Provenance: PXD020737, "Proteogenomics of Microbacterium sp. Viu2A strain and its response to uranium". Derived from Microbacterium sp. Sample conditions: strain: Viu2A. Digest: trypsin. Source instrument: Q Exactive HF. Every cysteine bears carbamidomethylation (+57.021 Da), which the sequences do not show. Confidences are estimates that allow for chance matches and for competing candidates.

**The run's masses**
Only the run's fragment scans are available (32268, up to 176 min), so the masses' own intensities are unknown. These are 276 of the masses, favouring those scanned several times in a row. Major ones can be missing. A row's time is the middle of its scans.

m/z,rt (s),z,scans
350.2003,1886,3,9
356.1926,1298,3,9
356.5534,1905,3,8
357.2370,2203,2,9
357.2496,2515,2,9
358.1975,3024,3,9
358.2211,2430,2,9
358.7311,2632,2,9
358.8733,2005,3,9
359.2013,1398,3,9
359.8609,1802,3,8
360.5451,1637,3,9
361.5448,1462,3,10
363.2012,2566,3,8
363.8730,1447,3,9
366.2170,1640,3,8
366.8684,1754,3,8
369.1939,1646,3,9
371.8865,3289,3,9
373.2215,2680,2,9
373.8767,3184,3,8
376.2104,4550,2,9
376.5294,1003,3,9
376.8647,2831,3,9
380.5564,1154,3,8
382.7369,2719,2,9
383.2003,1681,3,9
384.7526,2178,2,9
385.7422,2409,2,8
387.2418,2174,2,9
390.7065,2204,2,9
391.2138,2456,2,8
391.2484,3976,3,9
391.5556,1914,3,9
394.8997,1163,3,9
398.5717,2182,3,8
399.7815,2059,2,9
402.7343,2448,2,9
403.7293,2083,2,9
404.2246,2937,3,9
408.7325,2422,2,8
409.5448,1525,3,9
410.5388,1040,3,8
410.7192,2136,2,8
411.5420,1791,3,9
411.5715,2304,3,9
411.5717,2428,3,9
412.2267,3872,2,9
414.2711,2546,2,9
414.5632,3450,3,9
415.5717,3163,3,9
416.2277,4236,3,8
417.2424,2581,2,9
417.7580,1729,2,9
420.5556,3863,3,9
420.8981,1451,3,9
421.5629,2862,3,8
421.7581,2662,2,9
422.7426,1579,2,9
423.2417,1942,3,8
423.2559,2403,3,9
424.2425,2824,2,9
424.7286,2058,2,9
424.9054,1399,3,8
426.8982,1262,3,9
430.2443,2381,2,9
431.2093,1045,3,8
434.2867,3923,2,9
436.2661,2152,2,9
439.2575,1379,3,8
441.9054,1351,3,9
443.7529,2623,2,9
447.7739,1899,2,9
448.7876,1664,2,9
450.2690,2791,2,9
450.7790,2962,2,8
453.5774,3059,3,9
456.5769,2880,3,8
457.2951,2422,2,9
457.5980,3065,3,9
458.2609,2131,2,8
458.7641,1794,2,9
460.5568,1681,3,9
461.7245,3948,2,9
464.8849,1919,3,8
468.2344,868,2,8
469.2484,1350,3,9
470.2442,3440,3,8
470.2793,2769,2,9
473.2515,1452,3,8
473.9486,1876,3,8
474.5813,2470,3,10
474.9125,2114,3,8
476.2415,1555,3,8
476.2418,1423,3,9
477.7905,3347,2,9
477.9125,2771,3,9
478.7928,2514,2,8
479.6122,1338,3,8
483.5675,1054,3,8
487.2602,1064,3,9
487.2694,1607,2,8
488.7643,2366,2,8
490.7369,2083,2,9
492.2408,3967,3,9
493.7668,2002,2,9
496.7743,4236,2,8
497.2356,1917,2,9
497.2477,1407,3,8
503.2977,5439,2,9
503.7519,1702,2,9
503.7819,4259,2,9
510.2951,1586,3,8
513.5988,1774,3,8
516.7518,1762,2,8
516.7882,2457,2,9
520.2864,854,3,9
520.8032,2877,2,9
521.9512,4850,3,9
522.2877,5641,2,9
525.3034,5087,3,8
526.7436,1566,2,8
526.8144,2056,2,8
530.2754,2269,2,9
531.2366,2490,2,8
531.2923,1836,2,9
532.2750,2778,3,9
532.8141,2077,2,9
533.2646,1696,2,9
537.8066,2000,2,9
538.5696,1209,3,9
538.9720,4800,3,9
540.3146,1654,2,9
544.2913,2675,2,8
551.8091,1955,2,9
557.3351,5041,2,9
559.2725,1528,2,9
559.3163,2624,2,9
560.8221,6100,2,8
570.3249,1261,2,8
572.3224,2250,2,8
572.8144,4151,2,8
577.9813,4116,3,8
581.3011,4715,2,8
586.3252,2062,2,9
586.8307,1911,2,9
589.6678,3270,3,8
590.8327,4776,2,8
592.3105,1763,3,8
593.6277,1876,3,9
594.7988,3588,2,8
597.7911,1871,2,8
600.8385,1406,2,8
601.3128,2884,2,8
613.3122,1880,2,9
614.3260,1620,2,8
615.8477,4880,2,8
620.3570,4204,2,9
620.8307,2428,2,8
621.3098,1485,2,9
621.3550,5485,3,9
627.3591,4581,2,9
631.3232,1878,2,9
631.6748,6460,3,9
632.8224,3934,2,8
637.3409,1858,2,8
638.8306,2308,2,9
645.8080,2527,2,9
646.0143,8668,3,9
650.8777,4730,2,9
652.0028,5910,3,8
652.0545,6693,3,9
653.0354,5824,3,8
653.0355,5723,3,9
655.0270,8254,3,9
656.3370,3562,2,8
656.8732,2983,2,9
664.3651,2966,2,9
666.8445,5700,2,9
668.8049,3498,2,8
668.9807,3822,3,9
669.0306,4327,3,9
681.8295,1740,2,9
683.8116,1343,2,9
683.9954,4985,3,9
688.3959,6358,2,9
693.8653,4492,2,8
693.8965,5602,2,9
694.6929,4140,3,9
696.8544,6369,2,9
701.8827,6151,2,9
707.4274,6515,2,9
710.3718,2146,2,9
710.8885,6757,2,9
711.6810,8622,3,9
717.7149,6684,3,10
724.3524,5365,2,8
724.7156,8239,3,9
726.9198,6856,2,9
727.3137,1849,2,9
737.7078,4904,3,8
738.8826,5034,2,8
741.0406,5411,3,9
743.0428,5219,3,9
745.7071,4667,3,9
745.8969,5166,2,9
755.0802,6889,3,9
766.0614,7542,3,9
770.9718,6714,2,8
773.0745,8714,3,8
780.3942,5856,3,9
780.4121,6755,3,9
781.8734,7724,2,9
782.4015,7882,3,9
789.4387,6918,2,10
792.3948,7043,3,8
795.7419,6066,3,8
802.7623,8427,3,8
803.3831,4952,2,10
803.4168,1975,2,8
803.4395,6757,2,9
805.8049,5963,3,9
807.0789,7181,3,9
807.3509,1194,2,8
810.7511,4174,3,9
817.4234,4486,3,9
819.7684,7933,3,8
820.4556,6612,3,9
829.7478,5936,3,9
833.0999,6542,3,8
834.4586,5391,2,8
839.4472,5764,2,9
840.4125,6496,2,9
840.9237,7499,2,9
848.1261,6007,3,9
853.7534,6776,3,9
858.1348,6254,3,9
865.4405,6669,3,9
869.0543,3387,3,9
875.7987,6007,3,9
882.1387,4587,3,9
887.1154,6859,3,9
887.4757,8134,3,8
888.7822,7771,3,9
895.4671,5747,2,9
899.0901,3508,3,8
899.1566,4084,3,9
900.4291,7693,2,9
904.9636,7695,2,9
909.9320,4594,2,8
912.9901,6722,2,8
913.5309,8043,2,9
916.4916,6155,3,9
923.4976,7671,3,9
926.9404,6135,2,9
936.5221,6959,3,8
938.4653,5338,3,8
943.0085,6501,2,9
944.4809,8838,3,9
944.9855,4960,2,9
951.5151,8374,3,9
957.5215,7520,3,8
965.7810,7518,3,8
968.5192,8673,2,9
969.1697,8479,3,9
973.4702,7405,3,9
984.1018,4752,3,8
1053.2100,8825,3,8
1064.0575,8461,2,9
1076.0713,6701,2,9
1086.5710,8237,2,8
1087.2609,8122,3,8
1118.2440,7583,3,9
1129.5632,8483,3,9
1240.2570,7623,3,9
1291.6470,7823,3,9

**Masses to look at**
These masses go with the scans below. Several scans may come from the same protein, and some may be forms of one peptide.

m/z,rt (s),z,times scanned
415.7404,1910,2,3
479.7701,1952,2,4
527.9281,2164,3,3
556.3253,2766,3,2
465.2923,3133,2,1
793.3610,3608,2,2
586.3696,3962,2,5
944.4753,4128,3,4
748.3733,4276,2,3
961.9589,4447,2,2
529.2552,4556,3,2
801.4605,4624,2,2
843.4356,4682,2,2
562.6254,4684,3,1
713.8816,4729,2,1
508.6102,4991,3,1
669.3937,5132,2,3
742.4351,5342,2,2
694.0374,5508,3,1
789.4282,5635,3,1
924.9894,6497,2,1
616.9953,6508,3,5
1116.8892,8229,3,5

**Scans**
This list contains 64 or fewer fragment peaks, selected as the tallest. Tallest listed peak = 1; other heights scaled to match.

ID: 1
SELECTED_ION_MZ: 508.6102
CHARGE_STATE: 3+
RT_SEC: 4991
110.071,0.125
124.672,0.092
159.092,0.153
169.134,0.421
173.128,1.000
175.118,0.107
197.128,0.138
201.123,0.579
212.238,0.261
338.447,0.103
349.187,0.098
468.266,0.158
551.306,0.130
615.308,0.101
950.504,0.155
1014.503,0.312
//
What each peak is:
ion	m/z
y1 +R	175.12
y4 +GVH	468.27
y5 +M[+15.9949]	615.31
y8 +WNV	1014.50
b2 +SL	201.12
y5-CH4SO	551.31
a2	173.13
internal-PV-CO	169.13
internal-PV	197.13
Imm-H	110.07
Imm-W	159.09
Best candidate: SLLPVWNVM[+15.9949]GVHR
How sure: good, 90%

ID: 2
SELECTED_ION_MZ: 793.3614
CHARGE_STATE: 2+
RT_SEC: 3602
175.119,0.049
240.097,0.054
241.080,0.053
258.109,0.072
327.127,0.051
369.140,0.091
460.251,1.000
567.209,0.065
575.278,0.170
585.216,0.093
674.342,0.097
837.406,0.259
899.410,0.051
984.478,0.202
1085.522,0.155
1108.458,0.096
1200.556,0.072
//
What each peak is:
ion	m/z
y1 +R	175.12
y4 +PTS	460.25
y5 +D	575.28
y6 +V	674.34
y7 +Y	837.41
y8 +F	984.48
y9 +T	1085.52
y10 +D	1200.56
b2 +QE	258.11
b2-H2O	240.10
b2-NH3	241.08
b3-NH3	369.14
b5-NH3	585.22
b9-H2O	1108.46
Best candidate: QEQDTFYVDPTSR
How sure: firm, 99%

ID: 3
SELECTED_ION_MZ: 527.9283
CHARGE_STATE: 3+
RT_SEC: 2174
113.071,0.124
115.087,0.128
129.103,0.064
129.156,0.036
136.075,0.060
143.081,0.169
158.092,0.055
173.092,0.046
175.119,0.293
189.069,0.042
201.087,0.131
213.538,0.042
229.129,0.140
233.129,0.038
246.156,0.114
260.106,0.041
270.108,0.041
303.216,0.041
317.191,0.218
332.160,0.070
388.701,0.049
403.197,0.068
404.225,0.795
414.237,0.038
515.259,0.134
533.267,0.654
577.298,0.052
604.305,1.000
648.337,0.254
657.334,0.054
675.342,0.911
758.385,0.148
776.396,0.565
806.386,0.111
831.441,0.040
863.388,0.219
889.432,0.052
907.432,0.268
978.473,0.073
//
What each peak is:
ion	m/z
y1 +R	175.12
y2 +A	246.16
y3 +A	317.19
y4 +S	404.23
y5 +E	533.27
y6 +A	604.31
y7 +A	675.34
y8 +M	806.39
b4	414.24
b5 +Y	577.30
b6 +A	648.34
b8 +AG	776.40
b8²⁺	388.70
b9 +M	907.43
b10 +A	978.47
y1-NH3	158.09
y2-NH3	229.13
y5-H2O	515.26
y7-H2O	657.33
b8-H2O	758.39
b9-H2O	889.43
internal-AA-CO	115.09
internal-AA	143.08
internal-AE-CO	173.09
internal-GM	189.07
internal-AE	201.09
internal-AGM	260.11
internal-PYA	332.16
internal-PYAA	403.20
Imm-Y	136.08
Best candidate: KSTPYAAGMAAESAAR
How sure: firm, 99%

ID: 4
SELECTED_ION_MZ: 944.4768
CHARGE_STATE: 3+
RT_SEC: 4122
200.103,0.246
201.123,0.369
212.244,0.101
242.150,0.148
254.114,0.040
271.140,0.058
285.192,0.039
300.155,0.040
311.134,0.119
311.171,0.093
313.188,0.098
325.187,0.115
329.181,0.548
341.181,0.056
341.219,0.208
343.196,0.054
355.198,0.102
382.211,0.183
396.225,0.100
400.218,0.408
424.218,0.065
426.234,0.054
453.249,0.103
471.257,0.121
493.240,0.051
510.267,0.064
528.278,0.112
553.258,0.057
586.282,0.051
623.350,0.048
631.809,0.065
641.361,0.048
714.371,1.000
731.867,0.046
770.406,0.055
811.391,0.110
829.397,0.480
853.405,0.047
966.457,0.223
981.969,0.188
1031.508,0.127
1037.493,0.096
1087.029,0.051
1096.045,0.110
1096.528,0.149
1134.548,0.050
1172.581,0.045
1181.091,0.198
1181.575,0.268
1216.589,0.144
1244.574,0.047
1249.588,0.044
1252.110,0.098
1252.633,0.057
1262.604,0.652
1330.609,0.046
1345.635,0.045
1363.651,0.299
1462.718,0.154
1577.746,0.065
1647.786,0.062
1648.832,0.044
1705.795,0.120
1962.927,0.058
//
What each peak is:
ion	m/z
y3 +PPK	341.22
y6 +GCR	714.37
y7 +N[+0.9840]	829.40
y8 +H	966.46
y9 +A	1037.49
y11 +PQ	1262.60
y11²⁺	631.81
y12 +T	1363.65
y13 +V	1462.72
y13²⁺	731.87
y14 +D	1577.75
y15 +Q	1705.80
y15²⁺	853.41
y18 +GSI	1962.93
y18²⁺	981.97
y19²⁺ +V	1031.51
y22²⁺ +GLE	1181.09
y23²⁺ +A	1216.59
y24²⁺ +A	1252.11
b2 +SL	201.12
b3 +Q	329.18
b4 +A	400.22
b5 +A	471.26
b6 +G	528.28
b7 +L	641.36
b8 +E	770.41
y12-H2O	1345.64
y20-H2O²⁺	1087.03
y22-NH3²⁺	1172.58
b3-H2O	311.17
b4-H2O	382.21
b5-H2O	453.25
b6-H2O	510.27
b7-H2O	623.35
internal-QA	200.10
internal-LQ	242.15
internal-QAA	271.14
internal-GLE	300.16
internal-LQA	313.19
internal-VTPQ	426.23
Best candidate: SLQAAGLEVGSIQDVTPQAHN[+0.9840]GCRPPK
How sure: firm, 99%

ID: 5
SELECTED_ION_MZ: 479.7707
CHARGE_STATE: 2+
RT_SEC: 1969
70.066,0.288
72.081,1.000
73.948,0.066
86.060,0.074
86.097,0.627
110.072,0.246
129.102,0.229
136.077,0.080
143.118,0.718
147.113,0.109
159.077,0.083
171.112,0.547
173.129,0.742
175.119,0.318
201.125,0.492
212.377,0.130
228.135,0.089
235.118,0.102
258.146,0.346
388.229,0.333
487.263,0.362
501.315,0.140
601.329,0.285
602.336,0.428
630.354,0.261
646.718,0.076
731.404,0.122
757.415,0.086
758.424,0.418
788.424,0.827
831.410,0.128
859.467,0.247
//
What each peak is:
ion	m/z
y1 +R	175.12
y4 +GGV	388.23
y5 +L	501.32
y6 +E	630.35
y7 +T	731.40
y8 +G	788.42
y9 +A	859.47
b2 +VA	171.11
b3 +G	228.14
a2	143.12
internal-GT	159.08
Imm-V	72.08
Imm-L/I	86.10
Best candidate: VAGTELGGVR
How sure: firm, 99%

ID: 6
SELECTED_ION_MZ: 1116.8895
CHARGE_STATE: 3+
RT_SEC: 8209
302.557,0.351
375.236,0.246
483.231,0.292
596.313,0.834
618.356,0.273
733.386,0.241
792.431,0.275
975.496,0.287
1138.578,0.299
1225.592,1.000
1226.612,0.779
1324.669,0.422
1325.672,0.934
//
What each peak is:
ion	m/z
y3 +TVR	375.24
y6 +SGV	618.36
y7 +D	733.39
y9 +IE	975.50
y10 +Y	1138.58
y11 +S	1225.59
y12 +V	1324.67
b4	483.23
b5 +L	596.31
b7 +PV	792.43
Best candidate: RNPDLPVTENDSTELETIVSYIEDSGVTVR
How sure: good, 90%

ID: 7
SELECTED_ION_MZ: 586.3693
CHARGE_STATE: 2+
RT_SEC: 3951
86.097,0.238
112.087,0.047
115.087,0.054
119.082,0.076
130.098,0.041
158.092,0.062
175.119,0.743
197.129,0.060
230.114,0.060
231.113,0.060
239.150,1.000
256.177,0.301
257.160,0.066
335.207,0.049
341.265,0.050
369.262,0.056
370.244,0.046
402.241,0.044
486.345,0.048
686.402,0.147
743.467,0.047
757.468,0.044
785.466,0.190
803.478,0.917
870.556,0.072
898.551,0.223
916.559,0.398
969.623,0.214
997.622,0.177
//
What each peak is:
ion	m/z
y1 +R	175.12
y4 +VLV	486.35
y7 +PGY	803.48
y7²⁺	402.24
y8 +I	916.56
b2 +VR	256.18
b3 +I	369.26
b6 +PGY	686.40
b7 +V	785.47
b8 +L	898.55
b9 +V	997.62
y1-NH3	158.09
y2-NH3	257.16
y3-NH3	370.24
b2-NH3	239.15
a3	341.27
a7	757.47
a8	870.56
a9	969.62
Imm-L/I	86.10
Imm-R-NH3	112.09
Best candidate: VRIPGYVLVR
How sure: firm, 99%

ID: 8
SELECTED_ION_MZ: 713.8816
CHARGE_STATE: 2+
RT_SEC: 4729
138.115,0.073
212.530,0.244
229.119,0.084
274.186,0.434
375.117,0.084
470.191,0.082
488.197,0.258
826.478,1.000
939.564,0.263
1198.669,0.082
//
What each peak is:
ion	m/z
y2 +VR	274.19
y8	826.48
y9 +L	939.56
b2 +ID	229.12
b5 +SGD	488.20
b5-H2O	470.19
internal-DSGD	375.12
Best candidate: IDSGDLPIVAGDVR
How sure: good, 90%

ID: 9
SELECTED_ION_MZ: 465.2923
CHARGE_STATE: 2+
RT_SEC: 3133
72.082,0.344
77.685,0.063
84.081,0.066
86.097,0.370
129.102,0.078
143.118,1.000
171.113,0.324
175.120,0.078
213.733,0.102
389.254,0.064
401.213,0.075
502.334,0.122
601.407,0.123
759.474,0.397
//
What each peak is:
ion	m/z
y3 +IRT	389.25
y4 +L	502.33
y5 +V	601.41
y7 +GT	759.47
b2 +AV	171.11
a2	143.12
Imm-V	72.08
Imm-L/I	86.10
Best candidate: AVGTVLIRT
How sure: good, 95%

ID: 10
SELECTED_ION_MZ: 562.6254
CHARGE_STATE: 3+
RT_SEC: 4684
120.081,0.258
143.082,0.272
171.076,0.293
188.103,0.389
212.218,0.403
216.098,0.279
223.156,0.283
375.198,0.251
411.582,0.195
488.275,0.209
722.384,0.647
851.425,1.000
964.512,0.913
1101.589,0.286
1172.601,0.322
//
What each peak is:
ion	m/z
y3 +AER	375.20
y3²⁺	188.10
y4 +L	488.28
y6 +SF	722.38
y7 +E	851.43
y8 +L	964.51
y10 +AH	1172.60
b2 +NT	216.10
Imm-F	120.08
Best candidate: NTAQVAHLESFLAER
How sure: firm, 99%

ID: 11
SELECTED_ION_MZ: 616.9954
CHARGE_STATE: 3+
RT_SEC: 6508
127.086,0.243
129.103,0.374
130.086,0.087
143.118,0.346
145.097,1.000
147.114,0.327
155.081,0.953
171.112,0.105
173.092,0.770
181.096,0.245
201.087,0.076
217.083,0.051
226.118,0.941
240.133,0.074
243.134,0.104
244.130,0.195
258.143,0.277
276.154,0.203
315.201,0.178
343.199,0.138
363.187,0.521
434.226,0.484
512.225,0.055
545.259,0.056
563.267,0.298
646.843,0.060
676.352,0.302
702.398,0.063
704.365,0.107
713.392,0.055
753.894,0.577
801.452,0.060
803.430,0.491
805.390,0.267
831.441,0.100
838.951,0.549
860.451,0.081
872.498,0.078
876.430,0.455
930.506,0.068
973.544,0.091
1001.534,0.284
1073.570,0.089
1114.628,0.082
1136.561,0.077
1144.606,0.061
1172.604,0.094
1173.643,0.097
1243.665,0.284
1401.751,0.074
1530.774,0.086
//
What each peak is:
ion	m/z
y1 +K	147.11
y2 +E	276.15
y3 +S	363.19
y4 +A	434.23
y5 +E	563.27
y6 +L	676.35
y7 +E	805.39
y8 +A	876.43
y10 +FL	1136.56
y11²⁺ +R	646.84
y12²⁺ +D	704.37
y13²⁺ +V	753.89
y14²⁺ +V	803.43
y15²⁺ +A	838.95
b2 +AT	173.09
b3 +A	244.13
b4 +V	343.20
b7 +VDR	713.39
b8 +F	860.45
b9 +L	973.54
b11 +AE	1173.64
y1-H2O	129.10
y1-NH3	130.09
y2-H2O	258.14
y5-H2O	545.26
b2-H2O	155.08
b3-H2O	226.12
a2	145.10
a4	315.20
internal-AV-CO	143.12
internal-AV	171.11
internal-AE	201.09
internal-SE	217.08
internal-EL	243.13
Best candidate: ATAVVDRFLAELEASEK
How sure: firm, 99%

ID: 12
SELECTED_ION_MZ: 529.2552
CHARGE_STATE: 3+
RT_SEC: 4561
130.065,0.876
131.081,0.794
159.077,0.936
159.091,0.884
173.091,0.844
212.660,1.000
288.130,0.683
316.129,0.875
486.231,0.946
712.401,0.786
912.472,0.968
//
What each peak is:
ion	m/z
y4	486.23
y6 +LL	712.40
y8 +AE	912.47
b2 +GT	159.08
a2	131.08
internal-TA	173.09
internal-EW	316.13
Imm-W	159.09
Best candidate: GTAEWEAELLDSHK
How sure: good, 90%

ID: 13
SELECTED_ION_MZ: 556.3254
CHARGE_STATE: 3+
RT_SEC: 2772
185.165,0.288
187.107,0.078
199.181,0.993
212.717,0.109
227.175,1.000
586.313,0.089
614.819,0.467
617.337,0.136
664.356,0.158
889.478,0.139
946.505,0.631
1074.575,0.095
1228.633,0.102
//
What each peak is:
ion	m/z
y6	617.34
y9 +SGK	889.48
y10 +G	946.51
y11 +Q	1074.58
y12²⁺ +P	586.31
y13 +G	1228.63
y13²⁺	614.82
y14²⁺ +V	664.36
b2 +LL	227.18
a2	199.18
Best candidate: LLIVGPQGSGKGTQGVR
How sure: firm, 99%

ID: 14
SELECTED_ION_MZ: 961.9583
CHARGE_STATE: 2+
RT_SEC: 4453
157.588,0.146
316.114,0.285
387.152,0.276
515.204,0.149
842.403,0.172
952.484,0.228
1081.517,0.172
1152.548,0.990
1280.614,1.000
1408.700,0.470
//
What each peak is:
ion	m/z
y8	952.48
y9 +E	1081.52
y10 +A	1152.55
y11 +Q	1280.61
y12 +K	1408.70
b3 +ADE	316.11
b4 +A	387.15
b5 +Q	515.20
b8 +KQA	842.40
Best candidate: ADEAQKQAEAALEEYTR
How sure: good, 90%

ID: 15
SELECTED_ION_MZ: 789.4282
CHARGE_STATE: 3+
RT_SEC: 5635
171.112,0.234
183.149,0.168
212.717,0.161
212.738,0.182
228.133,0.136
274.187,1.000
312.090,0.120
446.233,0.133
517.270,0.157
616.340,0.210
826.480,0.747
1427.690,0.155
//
Against scan 8, this peptide measures about 939.51 Da heavier. Shared peaks include that scan's y2 and y8. Moved by the same mass: scan 8's b5 to 1427.69 (b15 here).
What each peak is:
ion	m/z
y2 +VR	274.19
y4 +GD	446.23
y5 +A	517.27
y6 +V	616.34
y8 +PI	826.48
b2 +VA	171.11
b3 +G	228.13
b15	1427.69
Best candidate: VAGTELGGVRIDSGDLPIVAGDVR
How sure: good, 90%

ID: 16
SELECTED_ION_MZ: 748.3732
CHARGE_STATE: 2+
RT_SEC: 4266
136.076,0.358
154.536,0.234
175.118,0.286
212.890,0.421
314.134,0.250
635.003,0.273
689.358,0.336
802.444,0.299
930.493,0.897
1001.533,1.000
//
What each peak is:
ion	m/z
y1 +R	175.12
y6	689.36
y7 +L	802.44
y8 +Q	930.49
y9 +A	1001.53
b3-H2O	314.13
Imm-Y	136.08
Best candidate: ETTYAQLQSAIDR
How sure: good, 90%

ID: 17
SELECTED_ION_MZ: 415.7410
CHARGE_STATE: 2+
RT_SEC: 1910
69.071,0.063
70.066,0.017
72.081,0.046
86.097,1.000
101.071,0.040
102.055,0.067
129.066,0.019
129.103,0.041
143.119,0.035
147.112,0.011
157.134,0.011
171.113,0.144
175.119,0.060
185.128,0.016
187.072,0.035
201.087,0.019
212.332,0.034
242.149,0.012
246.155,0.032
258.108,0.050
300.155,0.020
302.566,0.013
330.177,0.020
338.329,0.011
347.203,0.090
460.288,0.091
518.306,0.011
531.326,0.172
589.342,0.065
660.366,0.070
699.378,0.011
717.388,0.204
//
What each peak is:
ion	m/z
y1 +R	175.12
y2 +A	246.16
y3 +T	347.20
y4 +L	460.29
y5 +A	531.33
y6 +E	660.37
y7 +G	717.39
b2 +IG	171.11
b3 +E	300.16
y3-NH3	330.18
y7-H2O	699.38
a2	143.12
internal-AL-CO	157.13
internal-AL	185.13
internal-GE	187.07
internal-EA	201.09
internal-GEA	258.11
Imm-L/I	86.10
Imm-E	102.06
Best candidate: IGEALTAR
How sure: firm, 99%

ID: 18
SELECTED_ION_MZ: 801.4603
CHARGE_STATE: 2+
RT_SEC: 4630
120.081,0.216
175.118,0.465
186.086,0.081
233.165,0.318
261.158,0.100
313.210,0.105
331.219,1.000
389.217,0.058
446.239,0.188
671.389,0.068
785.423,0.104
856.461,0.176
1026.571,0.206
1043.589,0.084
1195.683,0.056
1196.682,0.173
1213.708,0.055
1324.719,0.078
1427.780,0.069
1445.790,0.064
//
What each peak is:
ion	m/z
y1 +R	175.12
y2 +R	331.22
y10	1043.59
y12 +GL	1213.71
y13²⁺ +Q	671.39
b2 +FI	261.16
b3 +Q	389.22
b4 +G	446.24
b14	1427.78
y2-H2O	313.21
y7-NH3	785.42
y8-NH3	856.46
y10-NH3	1026.57
y12-H2O	1195.68
y12-NH3	1196.68
y13-NH3	1324.72
a2	233.17
internal-QG	186.09
Imm-F	120.08
Best candidate: FIQGLGLAGVTVDRR
How sure: good, 90%

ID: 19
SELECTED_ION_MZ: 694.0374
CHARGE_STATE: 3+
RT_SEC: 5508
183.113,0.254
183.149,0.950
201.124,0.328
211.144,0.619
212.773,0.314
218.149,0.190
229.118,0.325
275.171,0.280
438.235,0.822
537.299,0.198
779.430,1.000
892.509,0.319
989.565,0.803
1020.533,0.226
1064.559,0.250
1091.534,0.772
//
What each peak is:
ion	m/z
y2 +AK	218.15
y3 +G	275.17
y4 +Y	438.24
y5 +V	537.30
y7 +LE	779.43
y8 +I	892.51
y9 +P	989.57
b2 +LD	229.12
b9	1091.53
a2	201.12
internal-PI-CO	183.15
internal-PI	211.14
Best candidate: LDIYERETAPILEVYGAK
How sure: good, 90%

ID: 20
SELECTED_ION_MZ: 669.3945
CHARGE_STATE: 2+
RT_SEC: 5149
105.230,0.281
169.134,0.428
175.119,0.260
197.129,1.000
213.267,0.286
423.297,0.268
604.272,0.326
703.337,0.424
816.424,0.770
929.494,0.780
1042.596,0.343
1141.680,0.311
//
What each peak is:
ion	m/z
y1 +R	175.12
y5	604.27
y6 +V	703.34
y7 +I	816.42
y8 +L	929.49
y9 +I	1042.60
y10 +V	1141.68
b2 +VP	197.13
a2	169.13
internal-PVIL	423.30
Best candidate: VPVILIVGEQDR
How sure: firm, 99%

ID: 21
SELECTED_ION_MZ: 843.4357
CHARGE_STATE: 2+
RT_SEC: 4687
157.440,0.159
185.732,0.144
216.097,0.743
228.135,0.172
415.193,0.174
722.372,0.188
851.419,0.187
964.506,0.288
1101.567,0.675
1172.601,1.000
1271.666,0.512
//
The same neutral mass as scan 10, in a different charge state and at about the same time. Recurring here: scan 10's b2, y7, y8 and y10.
What each peak is:
ion	m/z
y7	851.42
y8 +L	964.51
y9 +H	1101.57
y10 +A	1172.60
y11 +V	1271.67
b2 +NT	216.10
b4 +AQ	415.19
internal-QV	228.14
Best candidate: NTAQVAHLESFLAER
How sure: good, 90%

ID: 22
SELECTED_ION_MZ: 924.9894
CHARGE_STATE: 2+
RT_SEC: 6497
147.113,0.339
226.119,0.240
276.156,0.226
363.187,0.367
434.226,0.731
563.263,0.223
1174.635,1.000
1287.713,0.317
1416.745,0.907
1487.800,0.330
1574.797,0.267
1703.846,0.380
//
Same neutral mass as scan 11, at another charge and at about the same time. The peaks in common include scan 11's y1, y2, y3, y4 and y5.
What each peak is:
ion	m/z
y1 +K	147.11
y2 +E	276.16
y3 +S	363.19
y4 +A	434.23
y5 +E	563.26
b3-H2O	226.12
Best candidate: ATAVVDRFLAELEASEK
How sure: good, 90%

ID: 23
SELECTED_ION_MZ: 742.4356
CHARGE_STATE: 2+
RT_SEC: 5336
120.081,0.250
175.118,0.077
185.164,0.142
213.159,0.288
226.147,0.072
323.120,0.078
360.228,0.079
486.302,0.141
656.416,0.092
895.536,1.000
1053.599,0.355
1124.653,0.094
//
What each peak is:
ion	m/z
y1 +R	175.12
y4 +PTL	486.30
y6 +AV	656.42
y9 +PAA	895.54
y11 +GT	1053.60
y12 +A	1124.65
b2 +LV	213.16
b3 +F	360.23
a2	185.16
Imm-F	120.08
Best candidate: LVFAGTPAAAVPTLR
How sure: firm, 99%

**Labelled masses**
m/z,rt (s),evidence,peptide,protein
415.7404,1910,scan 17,IGEALTAR,adk
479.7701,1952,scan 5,VAGTELGGVR,Nicotinate phosphoribosyltransferase (A0A4Y4B7V3)
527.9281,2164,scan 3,KSTPYAAGMAAESAAR,rpsK
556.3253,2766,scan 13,LLIVGPQGSGKGTQGVR,adk
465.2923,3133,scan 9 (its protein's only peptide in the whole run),AVGTVLIRT,RDD family protein (A0A4Y4B8Q8) (rests on one peptide)
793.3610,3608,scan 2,QEQDTFYVDPTSR,a variant or close relative of pheS
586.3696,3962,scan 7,VRIPGYVLVR,nusG
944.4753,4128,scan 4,SLQAAGLEVGSIQDVTPQAHN[+0.9840]GCRPPK,rpsK
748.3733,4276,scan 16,ETTYAQLQSAIDR,AMP-binding protein (A0AAD3X6T0)
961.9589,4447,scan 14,ADEAQKQAEAALEEYTR,F0F1 ATP synthase subunit B (A0ACD4B1V9)
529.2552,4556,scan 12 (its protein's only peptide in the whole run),GTAEWEAELLDSHK,Alpha/beta hydrolase (A0AAD3ZZB6) (rests on one peptide)
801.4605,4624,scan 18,FIQGLGLAGVTVDRR,rplT
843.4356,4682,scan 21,NTAQVAHLESFLAER,adk
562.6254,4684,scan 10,NTAQVAHLESFLAER,adk
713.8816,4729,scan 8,IDSGDLPIVAGDVR,Nicotinate phosphoribosyltransferase (A0A4Y4B7V3)
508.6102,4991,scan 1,SLLPVWNVM[+15.9949]GVHR,chdC
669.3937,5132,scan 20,VPVILIVGEQDR,thrS
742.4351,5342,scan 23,LVFAGTPAAAVPTLR,fmt
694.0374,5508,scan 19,LDIYERETAPILEVYGAK,adk
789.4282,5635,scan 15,VAGTELGGVRIDSGDLPIVAGDVR,Nicotinate phosphoribosyltransferase (A0A4Y4B7V3)
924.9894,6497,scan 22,ATAVVDRFLAELEASEK,F0F1 ATP synthase subunit B (A0ACD4B1V9)
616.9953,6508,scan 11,ATAVVDRFLAELEASEK,F0F1 ATP synthase subunit B (A0ACD4B1V9)
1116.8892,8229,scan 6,RNPDLPVTENDSTELETIVSYIEDSGVTVR,chdC

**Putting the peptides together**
- Scans 1 and 6: 2 peptides of Coproheme decarboxylase (chdC, A0AAJ5VAJ6, Microbacterium maritypicum). These scans cover residues 21-50 and 91-103 of its 226 residues.
- Scans 3 and 4: 2 peptides of 30S ribosomal protein S11 (rpsK, A0ACD4B3U1, Microbacterium maritypicum). These scans cover residues 60-75 and 102-128 of its 132 residues.
- Scans 5, 8 and 15: 3 peptides of Nicotinate phosphoribosyltransferase (MLI01_11820, A0A4Y4B7V3, Microbacterium maritypicum). These scans cover residues 242-265 of its 441 residues.
- Scans 10, 13, 17, 19 and 21: 4 peptides of Adenylate kinase (adk, A0A4Y4B4T9, Microbacterium maritypicum). These scans cover residues 7-23, 93-107, 149-166 and 185-192 of its 201 residues.
- Scans 11, 14 and 22: 2 peptides of F0F1 ATP synthase subunit B (NMQ05_10740, A0ACD4B1V9, Microbacterium maritypicum). These scans cover residues 66-82 and 165-181 of its 184 residues.